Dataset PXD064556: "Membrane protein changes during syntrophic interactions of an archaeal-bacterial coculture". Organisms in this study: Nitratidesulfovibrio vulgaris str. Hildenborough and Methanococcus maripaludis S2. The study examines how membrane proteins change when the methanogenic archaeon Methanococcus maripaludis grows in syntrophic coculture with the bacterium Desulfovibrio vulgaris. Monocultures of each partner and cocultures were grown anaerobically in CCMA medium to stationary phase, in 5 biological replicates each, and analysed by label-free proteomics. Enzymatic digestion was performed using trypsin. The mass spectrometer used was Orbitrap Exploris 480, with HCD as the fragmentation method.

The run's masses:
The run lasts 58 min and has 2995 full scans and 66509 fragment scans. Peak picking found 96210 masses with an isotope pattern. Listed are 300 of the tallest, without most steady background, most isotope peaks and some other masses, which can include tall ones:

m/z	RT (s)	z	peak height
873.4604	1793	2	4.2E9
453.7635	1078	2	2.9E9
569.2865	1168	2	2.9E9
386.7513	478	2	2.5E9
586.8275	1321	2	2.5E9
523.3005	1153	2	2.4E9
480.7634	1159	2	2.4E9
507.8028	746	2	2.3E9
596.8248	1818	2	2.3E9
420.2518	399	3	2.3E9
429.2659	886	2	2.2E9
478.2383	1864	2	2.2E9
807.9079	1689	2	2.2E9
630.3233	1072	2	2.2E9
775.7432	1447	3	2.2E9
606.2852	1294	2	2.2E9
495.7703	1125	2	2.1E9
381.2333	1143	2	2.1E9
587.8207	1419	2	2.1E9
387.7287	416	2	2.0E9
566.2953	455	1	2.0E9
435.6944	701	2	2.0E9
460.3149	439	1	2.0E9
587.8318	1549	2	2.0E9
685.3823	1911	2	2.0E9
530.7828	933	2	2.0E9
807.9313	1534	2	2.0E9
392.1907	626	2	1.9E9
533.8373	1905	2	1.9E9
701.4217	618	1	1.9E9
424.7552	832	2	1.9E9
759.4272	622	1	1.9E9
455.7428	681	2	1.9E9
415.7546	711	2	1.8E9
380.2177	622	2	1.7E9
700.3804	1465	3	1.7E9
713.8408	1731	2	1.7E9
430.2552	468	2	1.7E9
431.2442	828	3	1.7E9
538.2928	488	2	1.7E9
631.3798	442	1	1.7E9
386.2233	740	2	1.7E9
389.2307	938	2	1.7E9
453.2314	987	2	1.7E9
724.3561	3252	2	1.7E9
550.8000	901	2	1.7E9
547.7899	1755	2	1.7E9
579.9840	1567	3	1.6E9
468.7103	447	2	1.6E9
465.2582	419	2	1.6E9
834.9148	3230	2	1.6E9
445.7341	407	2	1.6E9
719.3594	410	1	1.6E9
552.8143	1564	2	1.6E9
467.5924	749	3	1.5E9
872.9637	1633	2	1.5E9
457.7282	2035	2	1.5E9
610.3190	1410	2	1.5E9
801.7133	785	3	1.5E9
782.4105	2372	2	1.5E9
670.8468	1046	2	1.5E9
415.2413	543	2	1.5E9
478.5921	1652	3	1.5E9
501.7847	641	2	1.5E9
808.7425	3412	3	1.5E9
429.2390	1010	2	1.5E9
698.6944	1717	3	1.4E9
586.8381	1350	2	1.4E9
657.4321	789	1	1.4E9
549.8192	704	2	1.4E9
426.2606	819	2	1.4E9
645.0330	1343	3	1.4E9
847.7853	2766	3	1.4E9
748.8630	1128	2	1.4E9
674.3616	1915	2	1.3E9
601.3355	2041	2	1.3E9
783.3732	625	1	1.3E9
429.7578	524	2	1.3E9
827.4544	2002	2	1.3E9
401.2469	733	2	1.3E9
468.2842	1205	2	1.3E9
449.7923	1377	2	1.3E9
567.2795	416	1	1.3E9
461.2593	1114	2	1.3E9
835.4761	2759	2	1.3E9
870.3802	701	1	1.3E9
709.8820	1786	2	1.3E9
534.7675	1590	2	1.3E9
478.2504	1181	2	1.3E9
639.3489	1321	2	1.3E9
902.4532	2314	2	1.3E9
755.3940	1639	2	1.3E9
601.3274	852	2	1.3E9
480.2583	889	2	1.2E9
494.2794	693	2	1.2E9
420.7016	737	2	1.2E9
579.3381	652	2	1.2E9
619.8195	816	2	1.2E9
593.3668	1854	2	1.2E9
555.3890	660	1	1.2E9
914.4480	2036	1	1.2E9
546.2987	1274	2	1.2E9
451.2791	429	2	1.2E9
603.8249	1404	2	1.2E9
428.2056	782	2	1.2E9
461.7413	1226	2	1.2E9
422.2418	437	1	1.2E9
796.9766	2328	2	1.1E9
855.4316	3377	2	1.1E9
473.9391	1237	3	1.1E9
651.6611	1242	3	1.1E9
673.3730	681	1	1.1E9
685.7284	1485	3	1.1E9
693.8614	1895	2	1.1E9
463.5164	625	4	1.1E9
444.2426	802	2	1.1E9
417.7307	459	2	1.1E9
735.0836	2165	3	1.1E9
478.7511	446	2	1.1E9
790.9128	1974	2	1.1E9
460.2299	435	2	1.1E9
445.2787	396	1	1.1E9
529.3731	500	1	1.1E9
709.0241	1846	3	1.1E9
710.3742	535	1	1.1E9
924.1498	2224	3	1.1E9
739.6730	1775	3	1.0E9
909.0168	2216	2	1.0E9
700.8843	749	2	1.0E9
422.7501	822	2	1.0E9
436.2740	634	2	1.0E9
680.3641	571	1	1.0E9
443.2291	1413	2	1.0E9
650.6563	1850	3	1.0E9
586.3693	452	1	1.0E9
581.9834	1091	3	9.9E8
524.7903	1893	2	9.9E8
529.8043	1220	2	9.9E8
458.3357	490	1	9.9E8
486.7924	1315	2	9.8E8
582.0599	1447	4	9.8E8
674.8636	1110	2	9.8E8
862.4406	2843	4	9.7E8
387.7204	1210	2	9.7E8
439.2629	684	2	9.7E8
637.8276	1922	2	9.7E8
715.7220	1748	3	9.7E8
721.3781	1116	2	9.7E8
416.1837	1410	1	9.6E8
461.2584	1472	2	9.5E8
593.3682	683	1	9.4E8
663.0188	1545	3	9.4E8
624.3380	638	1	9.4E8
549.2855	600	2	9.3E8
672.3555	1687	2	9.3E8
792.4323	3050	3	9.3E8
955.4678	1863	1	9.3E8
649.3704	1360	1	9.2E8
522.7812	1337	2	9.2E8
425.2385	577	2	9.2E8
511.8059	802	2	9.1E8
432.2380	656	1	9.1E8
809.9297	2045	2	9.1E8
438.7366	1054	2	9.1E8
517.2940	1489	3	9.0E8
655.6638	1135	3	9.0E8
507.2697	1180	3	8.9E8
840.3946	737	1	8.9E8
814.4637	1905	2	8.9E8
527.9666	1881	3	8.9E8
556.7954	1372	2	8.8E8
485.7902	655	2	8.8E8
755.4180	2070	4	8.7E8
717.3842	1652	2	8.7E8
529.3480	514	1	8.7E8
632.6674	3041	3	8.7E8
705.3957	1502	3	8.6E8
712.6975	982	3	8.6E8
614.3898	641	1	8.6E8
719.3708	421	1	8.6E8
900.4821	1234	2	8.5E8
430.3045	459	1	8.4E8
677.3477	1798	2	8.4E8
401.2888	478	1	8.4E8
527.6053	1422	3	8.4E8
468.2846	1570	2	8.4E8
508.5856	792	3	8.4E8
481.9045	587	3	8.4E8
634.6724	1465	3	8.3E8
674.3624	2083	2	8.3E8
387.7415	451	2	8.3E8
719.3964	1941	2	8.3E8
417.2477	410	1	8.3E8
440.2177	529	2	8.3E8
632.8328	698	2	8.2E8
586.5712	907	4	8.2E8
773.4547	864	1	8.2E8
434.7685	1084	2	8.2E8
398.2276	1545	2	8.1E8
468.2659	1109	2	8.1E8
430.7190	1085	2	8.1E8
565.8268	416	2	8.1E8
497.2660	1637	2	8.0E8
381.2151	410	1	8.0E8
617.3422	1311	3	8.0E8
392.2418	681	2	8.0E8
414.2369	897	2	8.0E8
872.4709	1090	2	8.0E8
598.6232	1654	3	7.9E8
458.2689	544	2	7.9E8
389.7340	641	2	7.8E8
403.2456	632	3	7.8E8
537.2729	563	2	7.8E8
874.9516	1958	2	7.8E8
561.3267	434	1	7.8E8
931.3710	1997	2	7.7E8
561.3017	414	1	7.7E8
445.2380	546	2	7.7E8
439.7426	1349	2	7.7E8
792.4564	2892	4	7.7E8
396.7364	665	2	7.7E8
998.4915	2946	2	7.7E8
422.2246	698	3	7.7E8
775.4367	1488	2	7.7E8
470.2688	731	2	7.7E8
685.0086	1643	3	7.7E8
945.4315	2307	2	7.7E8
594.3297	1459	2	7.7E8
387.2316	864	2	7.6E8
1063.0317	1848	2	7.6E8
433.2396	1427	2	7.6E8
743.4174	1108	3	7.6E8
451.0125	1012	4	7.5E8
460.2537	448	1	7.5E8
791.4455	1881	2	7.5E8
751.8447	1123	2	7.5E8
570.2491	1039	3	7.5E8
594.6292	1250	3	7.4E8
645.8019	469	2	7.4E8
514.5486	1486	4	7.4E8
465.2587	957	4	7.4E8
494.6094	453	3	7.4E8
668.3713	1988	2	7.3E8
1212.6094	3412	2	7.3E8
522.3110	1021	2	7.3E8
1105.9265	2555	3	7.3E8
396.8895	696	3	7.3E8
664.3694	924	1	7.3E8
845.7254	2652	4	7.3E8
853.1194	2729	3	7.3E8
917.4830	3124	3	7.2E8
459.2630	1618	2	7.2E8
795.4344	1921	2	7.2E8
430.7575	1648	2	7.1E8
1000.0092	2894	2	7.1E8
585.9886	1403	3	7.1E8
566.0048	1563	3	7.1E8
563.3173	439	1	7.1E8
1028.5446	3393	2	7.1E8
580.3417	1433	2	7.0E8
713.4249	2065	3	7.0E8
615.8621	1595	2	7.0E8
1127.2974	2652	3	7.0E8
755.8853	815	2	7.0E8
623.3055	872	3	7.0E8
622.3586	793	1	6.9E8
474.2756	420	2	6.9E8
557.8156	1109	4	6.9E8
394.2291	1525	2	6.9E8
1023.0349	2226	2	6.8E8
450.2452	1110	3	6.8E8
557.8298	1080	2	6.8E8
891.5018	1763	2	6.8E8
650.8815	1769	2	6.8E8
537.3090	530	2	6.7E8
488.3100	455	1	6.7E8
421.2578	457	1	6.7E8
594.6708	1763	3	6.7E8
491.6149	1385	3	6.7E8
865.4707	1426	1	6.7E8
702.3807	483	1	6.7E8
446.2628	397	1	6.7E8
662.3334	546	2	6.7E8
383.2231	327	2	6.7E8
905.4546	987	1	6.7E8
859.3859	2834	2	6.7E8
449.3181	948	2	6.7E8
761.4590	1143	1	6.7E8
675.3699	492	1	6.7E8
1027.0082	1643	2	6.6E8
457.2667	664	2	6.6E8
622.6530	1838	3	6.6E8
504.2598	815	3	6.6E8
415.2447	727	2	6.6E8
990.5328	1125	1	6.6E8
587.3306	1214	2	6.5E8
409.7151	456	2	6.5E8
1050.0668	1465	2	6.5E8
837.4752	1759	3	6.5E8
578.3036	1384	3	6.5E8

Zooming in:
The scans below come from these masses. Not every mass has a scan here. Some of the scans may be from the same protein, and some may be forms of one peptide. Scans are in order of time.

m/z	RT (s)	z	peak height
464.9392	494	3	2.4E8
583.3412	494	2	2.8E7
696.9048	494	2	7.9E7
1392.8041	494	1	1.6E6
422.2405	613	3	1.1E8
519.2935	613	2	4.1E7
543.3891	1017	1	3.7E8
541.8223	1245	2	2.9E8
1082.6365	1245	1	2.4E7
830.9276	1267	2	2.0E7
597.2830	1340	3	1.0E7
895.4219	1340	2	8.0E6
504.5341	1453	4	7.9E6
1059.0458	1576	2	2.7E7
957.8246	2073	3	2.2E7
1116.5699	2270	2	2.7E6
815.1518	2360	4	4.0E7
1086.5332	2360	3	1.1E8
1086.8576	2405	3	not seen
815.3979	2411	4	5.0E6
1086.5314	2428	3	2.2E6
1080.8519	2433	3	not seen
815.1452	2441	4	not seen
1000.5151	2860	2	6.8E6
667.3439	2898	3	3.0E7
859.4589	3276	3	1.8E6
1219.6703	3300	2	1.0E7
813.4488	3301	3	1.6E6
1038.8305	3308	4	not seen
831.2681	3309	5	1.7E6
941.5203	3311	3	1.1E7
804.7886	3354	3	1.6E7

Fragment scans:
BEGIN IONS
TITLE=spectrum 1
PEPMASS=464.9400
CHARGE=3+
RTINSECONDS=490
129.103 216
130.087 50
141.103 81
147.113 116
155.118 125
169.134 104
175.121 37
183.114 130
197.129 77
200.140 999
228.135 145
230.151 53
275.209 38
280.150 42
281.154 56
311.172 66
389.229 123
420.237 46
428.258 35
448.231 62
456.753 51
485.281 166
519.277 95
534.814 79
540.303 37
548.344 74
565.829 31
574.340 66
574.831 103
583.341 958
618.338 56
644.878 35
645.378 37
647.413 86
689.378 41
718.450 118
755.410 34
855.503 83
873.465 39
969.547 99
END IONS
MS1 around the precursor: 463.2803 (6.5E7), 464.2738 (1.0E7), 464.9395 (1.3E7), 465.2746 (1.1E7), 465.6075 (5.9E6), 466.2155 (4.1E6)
Interpreted peaks: 147.11 [y1], 275.21 [y2], 548.34 [y5], 647.41 [y6], 718.45 [y7], 855.50 [y8], 428.26 [y8 2+], 969.55 [y9], 485.28 [y9 2+], 534.81 [y10 2+], 583.34 [y11 2+], 389.23 [y11 3+], 228.14 [b2], 129.10 [y1-H2O], 130.09 [y1-NH3], 230.15 [y4-H2O 2+], 574.34 [y11-H2O 2+], 574.83 [y11-NH3 2+], 200.14 [a2], 169.13 [int(PV-CO)], 197.13 [int(PV)], 311.17 [int(PVN)], 448.23 [int(PVNH)], 618.34 [int(PVNHAV)]
Rank 1: NIPVNHAVATTKK
Est. probability: 99%
Protein: Methyl-coenzyme M reductase subunit beta (mcrB, Q6LWZ9, Methanococcus maripaludis)

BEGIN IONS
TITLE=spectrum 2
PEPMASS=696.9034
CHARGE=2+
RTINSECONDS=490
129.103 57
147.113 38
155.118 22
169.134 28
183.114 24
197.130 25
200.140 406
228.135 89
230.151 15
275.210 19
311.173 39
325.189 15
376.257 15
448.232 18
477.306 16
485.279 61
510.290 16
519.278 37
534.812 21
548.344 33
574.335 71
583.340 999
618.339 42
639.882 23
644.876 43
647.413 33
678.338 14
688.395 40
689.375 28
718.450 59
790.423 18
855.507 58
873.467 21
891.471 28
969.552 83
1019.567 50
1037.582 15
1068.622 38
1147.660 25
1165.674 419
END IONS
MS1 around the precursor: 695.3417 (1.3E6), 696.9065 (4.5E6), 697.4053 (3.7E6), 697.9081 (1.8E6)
The same neutral mass as scan 1, in a different charge state and at about the same time. Shared peaks include scan 1's y5, y6, y7, y8, y9, y9 2+, y10 2+ and y11 2+.
Interpreted peaks: 147.11 [y1], 275.21 [y2], 376.26 [y3], 477.31 [y4], 548.34 [y5], 647.41 [y6], 718.45 [y7], 855.51 [y8], 969.55 [y9], 485.28 [y9 2+], 1068.62 [y10], 534.81 [y10 2+], 1165.67 [y11], 583.34 [y11 2+], 639.88 [y12 2+], 228.14 [b2], 325.19 [b3], 129.10 [y1-H2O], 1147.66 [y11-H2O], 574.34 [y11-H2O 2+], 200.14 [a2], 688.40 [precursor-NH3 2+], 169.13 [int(PV-CO)], 197.13 [int(PV)], 230.15 [int(TK)], 311.17 [int(PVN)], 448.23 [int(PVNH)], 618.34 [int(PVNHAV)]
Rank 1: NIPVNHAVATTKK
Est. probability: 99%
Protein: Methyl-coenzyme M reductase subunit beta (mcrB, Q6LWZ9, Methanococcus maripaludis)

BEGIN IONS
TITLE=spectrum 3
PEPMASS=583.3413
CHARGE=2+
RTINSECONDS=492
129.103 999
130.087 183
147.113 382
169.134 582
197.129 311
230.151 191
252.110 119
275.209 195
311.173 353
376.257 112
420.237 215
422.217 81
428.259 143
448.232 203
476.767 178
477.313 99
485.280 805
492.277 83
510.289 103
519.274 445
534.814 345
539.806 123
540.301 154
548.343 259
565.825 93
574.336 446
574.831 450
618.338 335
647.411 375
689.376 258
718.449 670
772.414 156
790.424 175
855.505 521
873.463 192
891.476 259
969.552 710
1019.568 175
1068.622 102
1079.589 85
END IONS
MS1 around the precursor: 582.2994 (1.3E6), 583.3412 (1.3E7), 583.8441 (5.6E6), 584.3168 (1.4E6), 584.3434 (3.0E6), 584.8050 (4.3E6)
Relative to scan 2, this peptide measures about 227.12 Da lighter. The two peak together, so the shorter may have broken off the longer in the ion source. The peaks in common include scan 2's y5, y6, y7, y8, y9, y9 2+, y10 and y10 2+.
Interpreted peaks: 147.11 [y1], 275.21 [y2], 376.26 [y3], 548.34 [y5], 647.41 [y6], 718.45 [y7], 855.51 [y8], 428.26 [y8 2+], 969.55 [y9], 485.28 [y9 2+], 1068.62 [y10], 534.81 [y10 2+], 197.13 [b2], 311.17 [b3], 448.23 [b4], 519.27 [b5], 618.34 [b6], 689.38 [b7], 790.42 [b8], 891.48 [b9], 1019.57 [b10], 510.29 [b10 2+], 129.10 [y1-H2O], 130.09 [y1-NH3], 476.77 [y9-NH3 2+], 772.41 [b8-H2O], 873.46 [b9-H2O], 169.13 [a2], 420.24 [a4], 574.34 [precursor-H2O 2+], 574.83 [precursor-NH3 2+], 230.15 [int(TK)], 252.11 [int(NH)], 422.22 [int(VNHA)]
Rank 1: PVNHAVATTKK
Est. probability: 99%
Protein: Methyl-coenzyme M reductase subunit beta (mcrB, Q6LWZ9, Methanococcus maripaludis)

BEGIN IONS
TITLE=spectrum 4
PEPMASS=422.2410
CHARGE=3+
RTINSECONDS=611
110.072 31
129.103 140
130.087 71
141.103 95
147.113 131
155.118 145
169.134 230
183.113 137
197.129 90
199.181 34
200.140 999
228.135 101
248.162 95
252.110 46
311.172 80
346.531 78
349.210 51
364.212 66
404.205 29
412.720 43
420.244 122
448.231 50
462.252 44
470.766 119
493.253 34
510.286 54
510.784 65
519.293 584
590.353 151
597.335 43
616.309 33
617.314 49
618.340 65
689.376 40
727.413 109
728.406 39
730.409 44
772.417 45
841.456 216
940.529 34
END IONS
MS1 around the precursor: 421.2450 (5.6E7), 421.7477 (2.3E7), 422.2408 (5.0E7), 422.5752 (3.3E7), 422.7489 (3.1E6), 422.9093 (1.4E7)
Relative to scan 2, the neutral mass is about 128.09 Da lighter. Recurring here: that scan's b2 and y1. Moved by the same mass: scan 2's y3 to 248.16 (y2 here), y4 to 349.21 (y3 here), y5 to 420.24 (y4 here), y7 to 590.35 (y6 here), y8 to 727.41 (y7 here).
Interpreted peaks: 147.11 [y1], 248.16 [y2], 349.21 [y3], 420.24 [y4], 590.35 [y6], 727.41 [y7], 364.21 [y7 2+], 841.46 [y8], 940.53 [y9], 470.77 [y9 2+], 519.29 [y10 2+], 346.53 [y10 3+], 228.14 [b2], 129.10 [y1-H2O], 130.09 [y1-NH3], 412.72 [y8-NH3 2+], 462.25 [y9-NH3 2+], 510.29 [y10-H2O 2+], 510.78 [y10-NH3 2+], 200.14 [a2], 169.13 [int(PV-CO)], 197.13 [int(PV)], 252.11 [int(NH)], 311.17 [int(PVN)], 448.23 [int(PVNH)], 618.34 [int(PVNHAV)], 110.07 [H immonium]
Rank 1: NIPVNHAVATTK
Est. probability: 99%
Protein: Methyl-coenzyme M reductase subunit beta (mcrB, Q6LWZ9, Methanococcus maripaludis)

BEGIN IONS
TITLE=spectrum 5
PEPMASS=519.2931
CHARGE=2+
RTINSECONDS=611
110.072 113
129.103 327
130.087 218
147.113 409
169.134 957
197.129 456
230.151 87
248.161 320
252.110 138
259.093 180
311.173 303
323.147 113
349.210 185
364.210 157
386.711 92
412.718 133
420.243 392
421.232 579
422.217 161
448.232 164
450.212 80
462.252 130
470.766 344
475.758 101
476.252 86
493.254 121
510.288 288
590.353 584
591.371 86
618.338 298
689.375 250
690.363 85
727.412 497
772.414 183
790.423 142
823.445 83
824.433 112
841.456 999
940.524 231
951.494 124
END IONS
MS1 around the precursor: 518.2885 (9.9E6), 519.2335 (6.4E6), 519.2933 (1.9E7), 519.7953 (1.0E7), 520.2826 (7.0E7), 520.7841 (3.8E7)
Against scan 3, this peptide measures about 128.10 Da lighter. The peaks in common include that scan's b2, b3, b4, b6, b7, b8 and y1. Moved by the same mass, divided by the ion's charge: that scan's y3 to 248.16 (y2 here), y5 to 420.24 (y4 here), y7 to 590.35 (y6 here), y8 to 727.41 (y7 here), y8 2+ to 364.21 (y7 2+ here).
Interpreted peaks: 147.11 [y1], 248.16 [y2], 349.21 [y3], 420.24 [y4], 590.35 [y6], 727.41 [y7], 364.21 [y7 2+], 841.46 [y8], 421.23 [y8 2+], 940.52 [y9], 470.77 [y9 2+], 197.13 [b2], 311.17 [b3], 448.23 [b4], 618.34 [b6], 689.38 [b7], 790.42 [b8], 129.10 [y1-H2O], 130.09 [y1-NH3], 230.15 [y2-H2O], 823.45 [y8-H2O], 824.43 [y8-NH3], 412.72 [y8-NH3 2+], 462.25 [y9-NH3 2+], 772.41 [b8-H2O], 386.71 [b8-H2O 2+], 169.13 [a2], 510.29 [precursor-H2O 2+], 252.11 [int(NH)], 323.15 [int(NHA)], 422.22 [int(VNHA)], 110.07 [H immonium]
Rank 1: PVNHAVATTK
Est. probability: 99%
Protein: Methyl-coenzyme M reductase subunit beta (mcrB, Q6LWZ9, Methanococcus maripaludis)

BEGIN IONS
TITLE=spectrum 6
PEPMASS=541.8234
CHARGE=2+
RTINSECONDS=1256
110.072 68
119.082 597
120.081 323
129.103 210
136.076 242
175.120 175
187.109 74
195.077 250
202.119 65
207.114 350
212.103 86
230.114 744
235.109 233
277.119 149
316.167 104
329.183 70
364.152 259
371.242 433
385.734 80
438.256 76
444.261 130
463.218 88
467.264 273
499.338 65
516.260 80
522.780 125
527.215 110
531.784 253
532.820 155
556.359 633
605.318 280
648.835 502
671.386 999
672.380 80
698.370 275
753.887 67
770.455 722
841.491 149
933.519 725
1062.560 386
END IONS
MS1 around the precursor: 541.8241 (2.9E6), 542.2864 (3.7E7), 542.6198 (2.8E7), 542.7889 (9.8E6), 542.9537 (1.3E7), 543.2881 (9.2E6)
Interpreted peaks: 175.12 [y1], 444.26 [y4], 671.39 [y6], 770.46 [y7], 385.73 [y7 2+], 841.49 [y8], 532.82 [precursor-H2O 2+]
Rank 1: QLAVQVPTAR
Est. probability: 99%
Protein: Methyl-coenzyme M reductase subunit beta (mcrB, Q6LWZ9, Methanococcus maripaludis)
Another precursor seems to contribute: TQVSFEYVDGKPVR/3 at m/z 542.29, with 230.11 [b2], 329.18 [b3], 371.24 [y3], 499.34 [y4], 556.36 [y5], 933.52 [y8], 1062.56 [y9]

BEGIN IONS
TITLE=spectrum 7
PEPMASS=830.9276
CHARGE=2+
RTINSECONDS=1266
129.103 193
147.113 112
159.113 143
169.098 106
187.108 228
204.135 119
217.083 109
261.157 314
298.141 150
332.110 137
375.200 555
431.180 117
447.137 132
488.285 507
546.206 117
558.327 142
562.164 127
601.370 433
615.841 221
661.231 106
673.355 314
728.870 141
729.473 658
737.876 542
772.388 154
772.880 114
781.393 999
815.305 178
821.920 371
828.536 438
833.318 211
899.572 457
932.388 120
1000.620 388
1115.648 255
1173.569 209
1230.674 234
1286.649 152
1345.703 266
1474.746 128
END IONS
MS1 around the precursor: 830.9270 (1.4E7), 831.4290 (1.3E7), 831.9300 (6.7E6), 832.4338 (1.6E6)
Interpreted peaks: 147.11 [y1], 204.14 [y2], 261.16 [y3], 375.20 [y4], 488.29 [y5], 601.37 [y6], 828.54 [y8], 899.57 [y9], 1000.62 [y10], 1115.65 [y11], 558.33 [y11 2+], 1230.67 [y12], 615.84 [y12 2+], 1345.70 [y13], 673.36 [y13 2+], 1474.75 [y14], 737.88 [y14 2+], 781.39 [y15 2+], 187.11 [b2], 431.18 [b4], 546.21 [b5], 661.23 [b6], 833.32 [b8], 932.39 [b9], 1173.57 [b11], 1286.65 [b12], 129.10 [y1-H2O], 728.87 [y14-H2O 2+], 772.39 [y15-H2O 2+], 772.88 [y15-NH3 2+], 169.10 [b2-H2O], 298.14 [b3-H2O], 815.31 [b8-H2O], 159.11 [a2], 821.92 [precursor-H2O 2+], 217.08 [int(SE)], 332.11 [int(SED)], 447.14 [int(SEDD)]
Rank 1: VSEDDDTAVKIINGGK
Est. probability: 50%
Also possible: VSEDDDTAVKLINGGK (50%)
Protein: Methyl-coenzyme M reductase subunit beta (mcrB, Q6LWZ9, Methanococcus maripaludis)

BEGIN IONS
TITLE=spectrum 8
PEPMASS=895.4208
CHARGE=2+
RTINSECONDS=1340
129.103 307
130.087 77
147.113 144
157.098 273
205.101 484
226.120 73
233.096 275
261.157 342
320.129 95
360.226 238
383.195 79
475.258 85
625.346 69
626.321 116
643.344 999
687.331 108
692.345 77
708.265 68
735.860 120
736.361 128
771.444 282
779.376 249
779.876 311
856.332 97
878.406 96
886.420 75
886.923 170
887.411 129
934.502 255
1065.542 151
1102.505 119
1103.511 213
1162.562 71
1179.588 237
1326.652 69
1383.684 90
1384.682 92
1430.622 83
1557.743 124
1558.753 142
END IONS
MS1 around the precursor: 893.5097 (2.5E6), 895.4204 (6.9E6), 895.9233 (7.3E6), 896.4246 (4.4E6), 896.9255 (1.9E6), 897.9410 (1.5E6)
Interpreted peaks: 147.11 [y1], 261.16 [y2], 360.23 [y3], 475.26 [y4], 643.34 [y6], 771.44 [y7], 934.50 [y8], 1065.54 [y9], 1179.59 [y10], 1326.65 [y11], 1383.68 [y12], 692.35 [y12 2+], 735.86 [y13 2+], 1557.74 [y14], 779.38 [y14 2+], 233.10 [b2], 320.13 [b3], 856.33 [b8], 1430.62 [b13], 129.10 [y1-H2O], 130.09 [y1-NH3], 626.32 [y6-NH3], 1162.56 [y10-NH3], 708.27 [b7-NH3], 205.10 [a2], 886.42 [precursor-H2O 2+], 383.20 [int(PADV)], 736.36 [y13 2+ M+1], 779.88 [y14 2+ M+1], 1384.68 [y12 M+1], 1558.75 [y14 M+1]
Rank 1: TMSSGFNMYKPADVNK
Est. probability: 99%
Protein: Methyl-coenzyme M reductase subunit beta (mcrB, Q6LWZ9, Methanococcus maripaludis)

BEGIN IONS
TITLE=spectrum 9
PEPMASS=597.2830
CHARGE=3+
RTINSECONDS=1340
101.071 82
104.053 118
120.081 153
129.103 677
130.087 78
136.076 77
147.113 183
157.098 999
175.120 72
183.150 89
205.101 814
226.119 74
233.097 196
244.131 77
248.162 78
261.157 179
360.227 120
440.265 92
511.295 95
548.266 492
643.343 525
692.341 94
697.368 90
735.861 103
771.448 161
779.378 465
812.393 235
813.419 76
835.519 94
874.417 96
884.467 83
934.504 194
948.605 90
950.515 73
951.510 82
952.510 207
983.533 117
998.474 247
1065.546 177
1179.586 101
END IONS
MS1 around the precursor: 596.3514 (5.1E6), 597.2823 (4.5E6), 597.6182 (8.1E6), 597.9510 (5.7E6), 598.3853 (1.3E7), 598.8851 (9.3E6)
Same neutral mass as scan 8, at another charge and at about the same time. Shared peaks include scan 8's y6, y7, y8, y9, y10, y12 2+, y13 2+ and y14 2+.
Interpreted peaks: 147.11 [y1], 261.16 [y2], 360.23 [y3], 643.34 [y6], 771.45 [y7], 934.50 [y8], 1065.55 [y9], 1179.59 [y10], 692.34 [y12 2+], 735.86 [y13 2+], 779.38 [y14 2+], 233.10 [b2], 129.10 [y1-H2O], 130.09 [y1-NH3], 244.13 [y2-NH3], 205.10 [a2], 104.05 [M immonium], 120.08 [F immonium], 136.08 [Y immonium]
Rank 1: TMSSGFNMYKPADVNK
Est. probability: 99%
Protein: Methyl-coenzyme M reductase subunit beta (mcrB, Q6LWZ9, Methanococcus maripaludis)

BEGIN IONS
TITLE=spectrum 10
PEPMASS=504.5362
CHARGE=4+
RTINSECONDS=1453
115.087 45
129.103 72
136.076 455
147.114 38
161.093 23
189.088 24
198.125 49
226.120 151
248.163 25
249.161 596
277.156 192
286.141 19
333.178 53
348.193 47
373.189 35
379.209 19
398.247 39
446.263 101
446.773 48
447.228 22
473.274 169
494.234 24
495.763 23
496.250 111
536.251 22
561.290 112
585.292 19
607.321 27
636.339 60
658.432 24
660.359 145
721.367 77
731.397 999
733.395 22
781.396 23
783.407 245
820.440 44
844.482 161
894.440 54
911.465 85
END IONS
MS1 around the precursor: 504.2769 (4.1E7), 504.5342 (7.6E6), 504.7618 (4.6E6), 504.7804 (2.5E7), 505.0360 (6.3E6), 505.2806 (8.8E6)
Interpreted peaks: 147.11 [y1], 781.40 [y15 2+], 129.10 [y1-H2O], 607.32 [y12-NH3 2+], 585.29 [b11-H2O 2+]
Rank 1: ILKVSEDDDTAVKIINGGK
Est. probability: 30%
Also possible: ILKVSEDDDTAVKLINGGK (30%)
Protein: Methyl-coenzyme M reductase subunit beta (mcrB, Q6LWZ9, Methanococcus maripaludis), if the peptide is right
Another precursor seems to contribute: YLAVDLGEK/2 at m/z 504.28, with 277.16 [b2], 333.18 [y3], 348.19 [b3], 446.26 [y4], 561.29 [y5], 660.36 [y6], 731.40 [y7], 844.48 [y8]

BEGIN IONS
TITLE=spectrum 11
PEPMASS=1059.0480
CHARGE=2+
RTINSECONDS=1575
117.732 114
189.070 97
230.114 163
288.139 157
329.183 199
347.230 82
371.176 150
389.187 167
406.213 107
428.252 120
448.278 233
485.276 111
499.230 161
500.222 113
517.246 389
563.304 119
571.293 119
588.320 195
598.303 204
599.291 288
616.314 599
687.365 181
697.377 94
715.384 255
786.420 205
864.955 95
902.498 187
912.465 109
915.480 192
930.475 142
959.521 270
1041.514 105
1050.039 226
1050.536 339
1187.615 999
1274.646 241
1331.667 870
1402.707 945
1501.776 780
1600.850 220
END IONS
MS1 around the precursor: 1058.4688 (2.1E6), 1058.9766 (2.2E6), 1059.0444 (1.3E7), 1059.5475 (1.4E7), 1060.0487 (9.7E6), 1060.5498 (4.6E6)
Interpreted peaks: none made
Rank 1: not identified

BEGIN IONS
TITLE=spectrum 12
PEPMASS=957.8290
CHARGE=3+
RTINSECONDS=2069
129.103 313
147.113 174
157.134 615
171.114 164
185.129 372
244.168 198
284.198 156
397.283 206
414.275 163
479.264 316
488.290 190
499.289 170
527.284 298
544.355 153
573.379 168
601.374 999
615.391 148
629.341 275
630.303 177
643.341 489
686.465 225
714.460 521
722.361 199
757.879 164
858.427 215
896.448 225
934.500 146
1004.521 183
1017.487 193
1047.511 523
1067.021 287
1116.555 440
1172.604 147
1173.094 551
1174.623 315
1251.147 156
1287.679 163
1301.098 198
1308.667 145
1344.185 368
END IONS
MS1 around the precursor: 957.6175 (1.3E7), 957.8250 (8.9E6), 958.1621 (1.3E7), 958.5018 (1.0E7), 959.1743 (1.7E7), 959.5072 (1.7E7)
Compared with scan 9, this peptide measures about 1081.64 Da heavier. The peaks in common include scan 9's y1, y6 and y8.
Interpreted peaks: 147.11 [y1], 643.34 [y6], 934.50 [y8], 1017.49 [y18 2+], 1067.02 [y19 2+], 1116.56 [y20 2+], 1173.09 [y21 2+], 1251.15 [y23 2+], 1308.67 [y24 2+], 1344.19 [y25 2+], 896.45 [y25 3+], 185.13 [b2], 527.28 [b6], 129.10 [y1-H2O], 1047.51 [y9-H2O], 157.13 [a2], 499.29 [a6]
Rank 1: AIADGVIVVDKTMSSGFN[+0.9840]MYKPADVNK
Est. probability: 65%
Protein: Methyl-coenzyme M reductase subunit beta (mcrB, Q6LWZ9, Methanococcus maripaludis), if the peptide is right

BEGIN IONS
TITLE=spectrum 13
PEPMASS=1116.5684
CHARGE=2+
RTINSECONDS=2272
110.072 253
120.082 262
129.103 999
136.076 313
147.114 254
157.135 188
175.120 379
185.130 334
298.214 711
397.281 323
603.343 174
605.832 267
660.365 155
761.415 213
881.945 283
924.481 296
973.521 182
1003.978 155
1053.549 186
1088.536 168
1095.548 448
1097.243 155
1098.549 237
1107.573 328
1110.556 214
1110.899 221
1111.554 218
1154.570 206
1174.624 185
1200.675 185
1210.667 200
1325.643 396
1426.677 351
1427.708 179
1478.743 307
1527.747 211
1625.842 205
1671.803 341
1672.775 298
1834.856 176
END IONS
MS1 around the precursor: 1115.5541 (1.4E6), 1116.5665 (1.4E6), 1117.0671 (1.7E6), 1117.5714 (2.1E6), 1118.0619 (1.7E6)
Interpreted peaks: none made
Rank 1: no peptide assigned

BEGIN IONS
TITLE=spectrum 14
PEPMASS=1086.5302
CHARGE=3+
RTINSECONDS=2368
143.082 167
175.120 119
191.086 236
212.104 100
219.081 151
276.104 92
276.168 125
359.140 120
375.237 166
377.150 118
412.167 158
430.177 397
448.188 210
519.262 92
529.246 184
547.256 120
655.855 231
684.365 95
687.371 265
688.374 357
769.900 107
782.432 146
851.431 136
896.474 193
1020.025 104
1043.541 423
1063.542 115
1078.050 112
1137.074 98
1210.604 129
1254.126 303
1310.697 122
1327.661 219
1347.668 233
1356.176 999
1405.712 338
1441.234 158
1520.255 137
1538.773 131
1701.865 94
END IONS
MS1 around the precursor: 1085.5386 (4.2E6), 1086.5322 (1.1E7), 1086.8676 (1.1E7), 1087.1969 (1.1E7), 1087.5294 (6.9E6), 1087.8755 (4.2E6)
Interpreted peaks: 175.12 [y1], 276.17 [y2], 375.24 [y3], 782.43 [y7], 896.47 [y8], 1043.54 [y9], 1310.70 [y12], 655.86 [y12 2+], 684.37 [y13 2+], 1538.77 [y16], 769.90 [y16 2+], 1701.87 [y17], 851.43 [y17 2+], 1020.03 [y20 2+], 1063.54 [y21 2+], 1137.07 [y22 2+], 1210.60 [y23 2+], 1254.13 [y24 2+], 1327.66 [y25 2+], 1356.18 [y26 2+], 1405.71 [y27 2+], 1441.23 [y28 2+], 1520.26 [y30 2+], 219.08 [b2], 276.10 [b3], 377.15 [b4], 448.19 [b5], 547.26 [b6], 1347.67 [y26-NH3 2+], 359.14 [b4-H2O], 430.18 [b5-H2O], 529.25 [b6-H2O], 191.09 [a2], 519.26 [a6], 212.10 [int(GGP)]
Rank 1: SMGTAVGFSFFSHSIYGGGGPGIFNGNHVVTR
Est. probability: 99%
Protein: Methyl-coenzyme M reductase subunit beta (mcrB, Q6LWZ9, Methanococcus maripaludis)

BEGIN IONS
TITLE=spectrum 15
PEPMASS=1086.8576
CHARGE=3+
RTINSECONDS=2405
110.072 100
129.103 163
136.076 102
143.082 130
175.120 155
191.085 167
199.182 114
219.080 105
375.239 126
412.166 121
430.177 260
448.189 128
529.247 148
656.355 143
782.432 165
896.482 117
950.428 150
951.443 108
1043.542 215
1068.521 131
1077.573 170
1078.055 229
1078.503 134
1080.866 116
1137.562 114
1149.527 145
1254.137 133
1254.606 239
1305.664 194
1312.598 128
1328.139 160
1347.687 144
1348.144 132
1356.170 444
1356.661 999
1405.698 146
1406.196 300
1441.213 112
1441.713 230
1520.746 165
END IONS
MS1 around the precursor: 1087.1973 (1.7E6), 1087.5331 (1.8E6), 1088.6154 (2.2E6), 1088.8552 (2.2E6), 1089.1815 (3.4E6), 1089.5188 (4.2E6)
Interpreted peaks: none made
Rank 1: none found

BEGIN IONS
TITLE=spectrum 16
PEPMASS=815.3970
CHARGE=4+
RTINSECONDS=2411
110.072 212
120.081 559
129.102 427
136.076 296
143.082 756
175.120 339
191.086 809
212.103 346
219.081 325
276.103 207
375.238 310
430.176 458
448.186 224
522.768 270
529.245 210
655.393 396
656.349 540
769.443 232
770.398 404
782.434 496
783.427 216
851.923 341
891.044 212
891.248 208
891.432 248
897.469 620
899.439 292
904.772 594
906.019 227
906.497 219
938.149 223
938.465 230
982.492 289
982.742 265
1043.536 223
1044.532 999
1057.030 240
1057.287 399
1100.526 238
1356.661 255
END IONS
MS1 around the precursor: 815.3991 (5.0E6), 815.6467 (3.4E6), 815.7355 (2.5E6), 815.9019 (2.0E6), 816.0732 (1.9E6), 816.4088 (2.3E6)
Compared with scan 14, the neutral mass is about 0.99 Da heavier. The peaks in common include that scan's b2, b3, b5, y1, y3 and y7. Shifted by that mass, divided by the ion's charge: that scan's y8 to 897.47, y9 to 1044.53, y12 2+ to 656.35, y16 2+ to 770.40, y17 2+ to 851.92.
Interpreted peaks: 175.12 [y1], 375.24 [y3], 782.43 [y7], 897.47 [y8], 1044.53 [y9], 522.77 [y9 2+], 656.35 [y12 2+], 770.40 [y16 2+], 851.92 [y17 2+], 1356.66 [y26 2+], 904.77 [y26 3+], 219.08 [b2], 276.10 [b3], 448.19 [b5], 430.18 [b5-H2O], 529.25 [b6-H2O], 191.09 [a2], 212.10 [int(GGP)], 110.07 [H immonium], 120.08 [F immonium], 136.08 [Y immonium]
Rank 1: SMGTAVGFSFFSHSIYGGGGPGIFN[+0.9840]GNHVVTR
Est. probability: 85%
Protein: Methyl-coenzyme M reductase subunit beta (mcrB, Q6LWZ9, Methanococcus maripaludis)

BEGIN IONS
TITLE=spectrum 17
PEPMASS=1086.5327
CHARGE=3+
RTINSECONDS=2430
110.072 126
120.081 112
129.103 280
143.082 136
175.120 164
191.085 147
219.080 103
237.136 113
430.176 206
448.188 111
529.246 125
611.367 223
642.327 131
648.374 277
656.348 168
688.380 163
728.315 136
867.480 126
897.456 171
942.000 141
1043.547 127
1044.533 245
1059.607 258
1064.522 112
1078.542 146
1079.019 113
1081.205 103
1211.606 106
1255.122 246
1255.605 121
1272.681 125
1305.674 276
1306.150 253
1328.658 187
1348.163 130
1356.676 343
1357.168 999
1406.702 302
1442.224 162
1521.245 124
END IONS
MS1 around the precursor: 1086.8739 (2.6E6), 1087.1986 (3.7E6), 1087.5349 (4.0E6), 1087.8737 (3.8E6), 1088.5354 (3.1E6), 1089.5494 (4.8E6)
Same precursor as scan 14. Recurring here: scan 14's b2, b5, y1 and y9.
Interpreted peaks: 175.12 [y1], 611.37 [y5], 1043.55 [y9], 219.08 [b2], 448.19 [b5], 430.18 [b5-H2O], 529.25 [b6-H2O], 191.09 [a2], 110.07 [H immonium], 120.08 [F immonium]
Rank 1: SMGTAVGFSFFSHSIYGGGGPGIFNGNHVVTR
Est. probability: 60%
Protein: Methyl-coenzyme M reductase subunit beta (mcrB, Q6LWZ9, Methanococcus maripaludis), if the peptide is right

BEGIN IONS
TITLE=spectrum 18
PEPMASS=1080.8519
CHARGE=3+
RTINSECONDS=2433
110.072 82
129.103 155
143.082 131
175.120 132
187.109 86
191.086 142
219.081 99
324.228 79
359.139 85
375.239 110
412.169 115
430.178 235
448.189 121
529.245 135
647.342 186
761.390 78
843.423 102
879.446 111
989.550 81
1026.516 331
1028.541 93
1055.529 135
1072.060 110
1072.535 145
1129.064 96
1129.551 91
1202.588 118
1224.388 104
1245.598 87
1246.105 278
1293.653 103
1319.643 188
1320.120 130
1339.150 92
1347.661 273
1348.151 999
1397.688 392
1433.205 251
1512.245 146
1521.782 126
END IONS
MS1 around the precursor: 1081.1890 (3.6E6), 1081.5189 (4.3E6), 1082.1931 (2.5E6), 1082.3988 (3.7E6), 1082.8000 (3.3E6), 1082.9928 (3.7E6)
Interpreted peaks: 175.12 [y1], 375.24 [y3], 879.45 [y8], 1026.52 [y9], 1293.65 [y12], 647.34 [y12 2+], 1521.78 [y16], 761.39 [y16 2+], 1245.60 [y24 2+], 1347.66 [y26 2+], 219.08 [b2], 448.19 [b5], 1339.15 [y26-NH3 2+], 359.14 [b4-H2O], 430.18 [b5-H2O], 529.25 [b6-H2O], 191.09 [a2], 110.07 [H immonium]
Rank 1: SMGTAVGFSFFSHSIYGGGGPGIFN[-17.0265]GNHVVTR
Est. probability: 20%
Also possible: SMGTAVGFSFFSHSIYGGGGPGIFNGN[-17.0265]HVVTR (20%)
Protein: Methyl-coenzyme M reductase subunit beta (mcrB, Q6LWZ9, Methanococcus maripaludis), if the peptide is right

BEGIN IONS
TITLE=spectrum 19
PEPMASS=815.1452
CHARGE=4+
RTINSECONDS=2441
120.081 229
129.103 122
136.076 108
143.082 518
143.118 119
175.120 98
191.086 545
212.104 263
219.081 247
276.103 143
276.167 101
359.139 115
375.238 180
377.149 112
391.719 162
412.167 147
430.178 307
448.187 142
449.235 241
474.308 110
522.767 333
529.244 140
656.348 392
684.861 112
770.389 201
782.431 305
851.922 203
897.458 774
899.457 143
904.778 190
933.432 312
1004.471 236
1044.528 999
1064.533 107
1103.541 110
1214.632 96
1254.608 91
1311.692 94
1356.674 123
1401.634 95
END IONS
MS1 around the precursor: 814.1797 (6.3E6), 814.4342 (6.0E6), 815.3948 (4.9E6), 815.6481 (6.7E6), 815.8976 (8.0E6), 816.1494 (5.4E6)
The same neutral mass as scan 14, in a different charge state. Shared peaks include scan 14's b2, b3, b4, b5, y1, y2, y3 and y7.
Interpreted peaks: 175.12 [y1], 276.17 [y2], 375.24 [y3], 474.31 [y4], 782.43 [y7], 391.72 [y7 2+], 219.08 [b2], 276.10 [b3], 377.15 [b4], 448.19 [b5], 899.46 [y18-NH3 2+], 359.14 [b4-H2O], 430.18 [b5-H2O], 529.24 [b6-H2O], 191.09 [a2], 212.10 [int(GGP)], 120.08 [F immonium], 136.08 [Y immonium]
Rank 1: SMGTAVGFSFFSHSIYGGGGPGIFNGNHVVTR
Est. probability: 90%
Protein: Methyl-coenzyme M reductase subunit beta (mcrB, Q6LWZ9, Methanococcus maripaludis)

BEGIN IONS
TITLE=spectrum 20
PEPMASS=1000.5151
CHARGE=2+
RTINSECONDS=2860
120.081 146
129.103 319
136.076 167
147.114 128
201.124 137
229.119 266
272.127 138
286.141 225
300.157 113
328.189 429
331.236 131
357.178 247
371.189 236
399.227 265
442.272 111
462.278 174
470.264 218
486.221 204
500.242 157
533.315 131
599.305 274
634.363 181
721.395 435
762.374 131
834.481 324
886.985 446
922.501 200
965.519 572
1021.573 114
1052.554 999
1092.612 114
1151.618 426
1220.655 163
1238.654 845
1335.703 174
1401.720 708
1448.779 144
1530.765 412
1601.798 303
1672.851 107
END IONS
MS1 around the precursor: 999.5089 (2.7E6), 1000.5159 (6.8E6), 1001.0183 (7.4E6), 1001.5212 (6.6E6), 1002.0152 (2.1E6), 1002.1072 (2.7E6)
Interpreted peaks: 147.11 [y1], 331.24 [y3], 462.28 [y4], 533.32 [y5], 634.36 [y6], 721.40 [y7], 834.48 [y8], 965.52 [y9], 1052.55 [y10], 1151.62 [y11], 1238.65 [y12], 1401.72 [y13], 1530.77 [y14], 1601.80 [y15], 1672.85 [y16], 229.12 [b2], 328.19 [b3], 399.23 [b4], 470.26 [b5], 599.31 [b6], 762.37 [b7], 129.10 [y1-H2O], 1220.66 [y12-H2O], 201.12 [a2], 442.27 [a5], 272.13 [int(AAE)], 286.14 [int(DVA)], 357.18 [int(DVAA)], 136.08 [Y immonium]
Rank 1: LDVAAEYSVSMLSTAMALK
Est. probability: 99%
Protein: Methyl-coenzyme M reductase subunit beta (mcrB, Q6LWZ9, Methanococcus maripaludis)
Another precursor seems to contribute: NNPGGLLDQAVSVSDVFLR/2 at m/z 1001.03, with 922.50 [y8], 1021.57 [y9], 1092.61 [y10], 1335.70 [y12], 1448.78 [y13]

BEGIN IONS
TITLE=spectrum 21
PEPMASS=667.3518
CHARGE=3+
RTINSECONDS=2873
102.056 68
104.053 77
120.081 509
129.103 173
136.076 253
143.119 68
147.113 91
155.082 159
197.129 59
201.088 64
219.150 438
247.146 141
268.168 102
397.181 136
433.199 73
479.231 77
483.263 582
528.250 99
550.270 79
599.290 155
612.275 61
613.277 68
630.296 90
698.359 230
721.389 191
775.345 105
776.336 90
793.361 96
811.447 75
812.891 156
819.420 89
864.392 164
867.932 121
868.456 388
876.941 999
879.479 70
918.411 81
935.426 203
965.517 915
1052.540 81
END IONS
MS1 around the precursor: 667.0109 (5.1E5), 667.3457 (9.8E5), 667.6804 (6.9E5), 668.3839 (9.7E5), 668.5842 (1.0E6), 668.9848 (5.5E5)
The same neutral mass as scan 20, in a different charge state and at about the same time. Shared peaks include that scan's y1, y7, y9 and y10.
Interpreted peaks: 147.11 [y1], 721.39 [y7], 965.52 [y9], 483.26 [y9 2+], 1052.54 [y10], 129.10 [y1-H2O], 102.06 [E immonium], 104.05 [M immonium], 136.08 [Y immonium]
Rank 1: LDVAAEYSVSMLSTAMALK
Est. probability: 60%
Protein: Methyl-coenzyme M reductase subunit beta (mcrB, Q6LWZ9, Methanococcus maripaludis), if the peptide is right
Another precursor seems to contribute: EAANPFYAAVPGIVASYMK/3 at m/z 667.01, with 201.09 [b2], 528.25 [y4], 599.29 [y5], 698.36 [y6], 864.39 [b8], 868.46 [y8], 935.43 [b9]

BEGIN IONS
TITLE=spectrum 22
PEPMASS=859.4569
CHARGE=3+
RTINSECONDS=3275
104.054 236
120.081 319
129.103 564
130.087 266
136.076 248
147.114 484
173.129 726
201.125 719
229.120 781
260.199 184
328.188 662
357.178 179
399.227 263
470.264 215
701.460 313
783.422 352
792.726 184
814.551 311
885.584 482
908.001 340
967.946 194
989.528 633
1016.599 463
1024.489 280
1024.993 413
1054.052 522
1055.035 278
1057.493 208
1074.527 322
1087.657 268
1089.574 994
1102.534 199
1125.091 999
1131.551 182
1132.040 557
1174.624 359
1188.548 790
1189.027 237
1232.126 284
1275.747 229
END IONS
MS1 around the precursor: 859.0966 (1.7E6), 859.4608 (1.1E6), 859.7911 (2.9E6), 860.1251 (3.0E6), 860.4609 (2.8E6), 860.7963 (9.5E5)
Interpreted peaks: none made
Rank 1: unassigned

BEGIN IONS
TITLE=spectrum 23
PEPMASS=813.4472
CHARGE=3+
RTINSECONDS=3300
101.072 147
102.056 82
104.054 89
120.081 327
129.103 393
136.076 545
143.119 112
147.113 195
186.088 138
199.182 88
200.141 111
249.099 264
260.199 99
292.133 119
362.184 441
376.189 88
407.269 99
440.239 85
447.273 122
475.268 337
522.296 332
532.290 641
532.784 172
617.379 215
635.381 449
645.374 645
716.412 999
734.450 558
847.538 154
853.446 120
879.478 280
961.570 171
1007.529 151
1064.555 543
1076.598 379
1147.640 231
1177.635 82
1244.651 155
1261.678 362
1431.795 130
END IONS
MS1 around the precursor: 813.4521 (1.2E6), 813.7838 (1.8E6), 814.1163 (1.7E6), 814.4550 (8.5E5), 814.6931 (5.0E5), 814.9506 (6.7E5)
Interpreted peaks: 147.11 [y1], 260.20 [y2], 407.27 [y3], 522.30 [y4], 635.38 [y5], 734.45 [y6], 847.54 [y7], 961.57 [y8], 1076.60 [y9], 1147.64 [y10], 1261.68 [y11], 1431.80 [y13], 249.10 [b2], 362.18 [b3], 475.27 [b4], 532.29 [b5], 645.37 [b6], 716.41 [b7], 879.48 [b8], 440.24 [b8 2+], 1007.53 [b9], 1064.56 [b10], 532.78 [b10 2+], 1177.64 [b11], 129.10 [y1-H2O], 1244.65 [y11-NH3], 853.45 [y15-NH3 2+], 447.27 [a4], 617.38 [a6], 186.09 [int(QG)], 292.13 [int(YQ)], 376.19 [int(IDF)], 101.07 [Q immonium], 120.08 [F immonium], 136.08 [Y immonium]
Rank 1: [-17.0265]-QHLLGLAYQGLNADNLVIDFIK
Est. probability: 99%
Protein: Methyl-coenzyme M reductase subunit beta (mcrB, Q6LWZ9, Methanococcus maripaludis)

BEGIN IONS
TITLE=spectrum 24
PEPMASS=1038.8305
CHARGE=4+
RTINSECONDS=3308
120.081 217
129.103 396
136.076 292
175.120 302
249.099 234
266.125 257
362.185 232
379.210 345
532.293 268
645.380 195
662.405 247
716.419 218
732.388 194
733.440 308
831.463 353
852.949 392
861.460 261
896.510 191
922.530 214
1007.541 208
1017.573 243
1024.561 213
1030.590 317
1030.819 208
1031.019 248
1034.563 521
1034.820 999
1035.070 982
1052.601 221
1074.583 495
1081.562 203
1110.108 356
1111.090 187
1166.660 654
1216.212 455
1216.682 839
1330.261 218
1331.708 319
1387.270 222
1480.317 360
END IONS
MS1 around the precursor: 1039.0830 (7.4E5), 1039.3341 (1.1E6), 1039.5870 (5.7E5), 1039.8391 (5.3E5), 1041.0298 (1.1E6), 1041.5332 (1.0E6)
Interpreted peaks: 175.12 [y1], 732.39 [y6], 831.46 [y7], 1017.57 [y9], 1074.58 [y10], 1331.71 [y13], 922.53 [y18 2+], 1052.60 [y20 2+], 1110.11 [y21 2+], 1166.66 [y22 2+], 1216.21 [y23 2+], 1387.27 [y26 2+], 266.13 [b2], 379.21 [b3], 662.41 [b6], 733.44 [b7], 896.51 [b8], 1024.56 [b9], 861.46 [b16 2+], 249.10 [b2-NH3], 362.19 [b3-NH3], 532.29 [b5-NH3], 645.38 [b6-NH3], 716.42 [b7-NH3], 1007.54 [b9-NH3], 852.95 [b16-NH3 2+], 1034.56 [precursor-NH3 4+], 120.08 [F immonium], 136.08 [Y immonium], 1034.82 [precursor-NH3 4+ M+1], 1035.07 [precursor-NH3 4+ M+2]
Rank 1: QHLLGLAYQGLNADNLVIDFIKANAKGTVGSVVETVIDR
Est. probability: 90%
Protein: Methyl-coenzyme M reductase subunit beta (mcrB, Q6LWZ9, Methanococcus maripaludis)

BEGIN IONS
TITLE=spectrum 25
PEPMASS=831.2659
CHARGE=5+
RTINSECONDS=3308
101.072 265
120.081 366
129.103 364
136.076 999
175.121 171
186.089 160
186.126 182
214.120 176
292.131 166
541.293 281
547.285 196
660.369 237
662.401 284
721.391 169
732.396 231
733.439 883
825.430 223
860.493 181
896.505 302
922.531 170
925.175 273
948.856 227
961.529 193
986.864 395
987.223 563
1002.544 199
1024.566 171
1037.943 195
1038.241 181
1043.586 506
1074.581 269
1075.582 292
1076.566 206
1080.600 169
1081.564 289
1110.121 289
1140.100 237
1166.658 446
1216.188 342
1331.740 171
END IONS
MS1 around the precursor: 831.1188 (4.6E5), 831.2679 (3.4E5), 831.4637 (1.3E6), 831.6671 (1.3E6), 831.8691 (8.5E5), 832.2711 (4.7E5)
The same neutral mass as scan 24, at another charge and at about the same time. Recurring here: that scan's b9, y1, y6, y10, y18 2+, y21 2+, y22 2+ and y23 2+.
Interpreted peaks: 175.12 [y1], 732.40 [y6], 1074.58 [y10], 1331.74 [y13], 922.53 [y18 2+], 1110.12 [y21 2+], 1166.66 [y22 2+], 1216.19 [y23 2+], 925.18 [y26 3+], 948.86 [y27 3+], 986.86 [y28 3+], 1043.59 [y30 3+], 662.40 [b6], 733.44 [b7], 896.51 [b8], 1024.57 [b9], 1081.56 [b10], 541.29 [b10 2+], 721.39 [y14-H2O 2+], 101.07 [a1], 186.09 [int(QG)], 186.13 [int(KG)], 292.13 [int(YQ)], 120.08 [F immonium], 136.08 [Y immonium], 1075.58 [y10 M+1]
Rank 1: QHLLGLAYQGLNADNLVIDFIKANAKGTVGSVVETVIDR
Est. probability: 90%
Protein: Methyl-coenzyme M reductase subunit beta (mcrB, Q6LWZ9, Methanococcus maripaludis)

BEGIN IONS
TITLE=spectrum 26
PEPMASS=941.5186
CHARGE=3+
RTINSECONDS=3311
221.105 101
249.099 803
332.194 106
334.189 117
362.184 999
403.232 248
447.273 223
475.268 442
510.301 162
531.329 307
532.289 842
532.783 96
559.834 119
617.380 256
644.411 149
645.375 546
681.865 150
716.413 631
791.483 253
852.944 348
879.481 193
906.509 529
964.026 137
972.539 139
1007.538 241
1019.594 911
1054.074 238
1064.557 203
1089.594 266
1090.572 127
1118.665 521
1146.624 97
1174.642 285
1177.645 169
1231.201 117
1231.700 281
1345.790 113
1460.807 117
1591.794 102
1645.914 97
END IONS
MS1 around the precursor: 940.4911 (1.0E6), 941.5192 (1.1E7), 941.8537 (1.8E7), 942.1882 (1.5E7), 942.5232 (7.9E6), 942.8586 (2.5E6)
Relative to scan 23, the neutral mass is about 384.21 Da heavier. Shared peaks include scan 23's b5, b6, b7, b8, b9, b10, b10 2+ and b11. Shifted by that mass: that scan's y1 to 531.33 (y5 here), y2 to 644.41 (y6 here), y3 to 791.48 (y7 here), y4 to 906.51 (y8 here), y5 to 1019.59 (y9 here).
Interpreted peaks: 332.19 [y3], 403.23 [y4], 531.33 [y5], 644.41 [y6], 791.48 [y7], 906.51 [y8], 1019.59 [y9], 510.30 [y9 2+], 1118.67 [y10], 559.83 [y10 2+], 1345.79 [y12], 1460.81 [y13], 972.54 [y18 2+], 1054.07 [y19 2+], 1089.59 [y20 2+], 1174.64 [y22 2+], 249.10 [b2], 362.18 [b3], 475.27 [b4], 532.29 [b5], 645.38 [b6], 716.41 [b7], 879.48 [b8], 1007.54 [b9], 1064.56 [b10], 532.78 [b10 2+], 1177.65 [b11], 681.87 [b13 2+], 1591.79 [b15], 852.94 [b16 2+], 964.03 [y18-NH3 2+], 221.11 [a2], 334.19 [a3], 447.27 [a4], 617.38 [a6]
Rank 1: [-17.0265]-QHLLGLAYQGLNADNLVIDFIKANAK
Est. probability: 99%
Protein: Methyl-coenzyme M reductase subunit beta (mcrB, Q6LWZ9, Methanococcus maripaludis)

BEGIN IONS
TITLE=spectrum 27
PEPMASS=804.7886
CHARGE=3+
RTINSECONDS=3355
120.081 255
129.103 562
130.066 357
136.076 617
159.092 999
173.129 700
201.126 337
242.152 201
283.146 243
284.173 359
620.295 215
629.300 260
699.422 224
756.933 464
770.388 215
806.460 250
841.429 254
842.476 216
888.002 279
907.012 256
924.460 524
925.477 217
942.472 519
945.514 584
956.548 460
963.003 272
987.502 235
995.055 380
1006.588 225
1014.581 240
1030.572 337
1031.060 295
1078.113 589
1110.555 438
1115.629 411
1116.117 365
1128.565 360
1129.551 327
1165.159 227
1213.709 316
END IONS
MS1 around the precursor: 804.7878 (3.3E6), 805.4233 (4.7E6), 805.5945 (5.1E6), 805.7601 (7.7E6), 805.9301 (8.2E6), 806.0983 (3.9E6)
Interpreted peaks: 842.48 [y16 2+], 907.01 [y17 2+], 956.55 [y18 2+], 1078.11 [y21 2+], 129.10 [y1-H2O]
Rank 1: GTVGSVVETVIDRAIADGVIVVDK
Est. probability: 60%
Protein: Methyl-coenzyme M reductase subunit beta (mcrB, Q6LWZ9, Methanococcus maripaludis), if the peptide is right

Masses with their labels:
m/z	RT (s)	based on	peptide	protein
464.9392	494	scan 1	NIPVNHAVATTKK	mcrB
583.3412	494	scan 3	PVNHAVATTKK	mcrB
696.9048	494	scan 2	NIPVNHAVATTKK	mcrB
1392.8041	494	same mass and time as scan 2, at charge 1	NIPVNHAVATTKK	mcrB
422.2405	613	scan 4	NIPVNHAVATTK	mcrB
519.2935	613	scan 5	PVNHAVATTK	mcrB
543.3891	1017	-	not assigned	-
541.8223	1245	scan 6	QLAVQVPTAR	mcrB
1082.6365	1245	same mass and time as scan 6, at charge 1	QLAVQVPTAR	mcrB
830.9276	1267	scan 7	VSEDDDTAVKIINGGK (I or L uncertain)	mcrB
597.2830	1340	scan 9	TMSSGFNMYKPADVNK	mcrB
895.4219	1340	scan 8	TMSSGFNMYKPADVNK	mcrB
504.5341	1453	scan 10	ILKVSEDDDTAVKIINGGK (only a guess)	mcrB, if the peptide is right
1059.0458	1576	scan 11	not assigned	-
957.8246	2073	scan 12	AIADGVIVVDKTMSSGFN[+0.9840]MYKPADVNK (uncertain)	mcrB, if the peptide is right
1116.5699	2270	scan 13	not assigned	-
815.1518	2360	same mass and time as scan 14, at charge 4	SMGTAVGFSFFSHSIYGGGGPGIFNGNHVVTR	mcrB
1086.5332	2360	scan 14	SMGTAVGFSFFSHSIYGGGGPGIFNGNHVVTR	mcrB
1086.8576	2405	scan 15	not assigned	-
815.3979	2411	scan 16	SMGTAVGFSFFSHSIYGGGGPGIFN[+0.9840]GNHVVTR	mcrB
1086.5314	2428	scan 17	SMGTAVGFSFFSHSIYGGGGPGIFNGNHVVTR (uncertain)	mcrB, if the peptide is right
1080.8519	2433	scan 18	SMGTAVGFSFFSHSIYGGGGPGIFN[-17.0265]GNHVVTR (only a guess)	mcrB, if the peptide is right
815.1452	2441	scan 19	SMGTAVGFSFFSHSIYGGGGPGIFNGNHVVTR	mcrB
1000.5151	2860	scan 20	LDVAAEYSVSMLSTAMALK	mcrB
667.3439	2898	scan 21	LDVAAEYSVSMLSTAMALK (uncertain)	mcrB, if the peptide is right
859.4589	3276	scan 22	not assigned	-
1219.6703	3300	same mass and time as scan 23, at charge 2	[-17.0265]-QHLLGLAYQGLNADNLVIDFIK	mcrB
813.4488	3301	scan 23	[-17.0265]-QHLLGLAYQGLNADNLVIDFIK	mcrB
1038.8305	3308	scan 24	QHLLGLAYQGLNADNLVIDFIKANAKGTVGSVVETVIDR	mcrB
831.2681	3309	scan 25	QHLLGLAYQGLNADNLVIDFIKANAKGTVGSVVETVIDR	mcrB
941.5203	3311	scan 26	[-17.0265]-QHLLGLAYQGLNADNLVIDFIKANAK	mcrB
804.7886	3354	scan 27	GTVGSVVETVIDRAIADGVIVVDK (uncertain)	mcrB, if the peptide is right

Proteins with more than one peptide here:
- Scans 1, 2, 3, 4, 5, 6, 7, 8, 9, 14, 16, 19, 20, 23, 24, 25 and 26: 12 peptides of Methyl-coenzyme M reductase subunit beta (mcrB, Q6LWZ9, Methanococcus maripaludis). These scans cover residues 95-139, 194-206, 236-274, 286-301 and 352-383 of its 443 residues. Scans 10, 12, 17, 18, 21 and 27 may belong here too.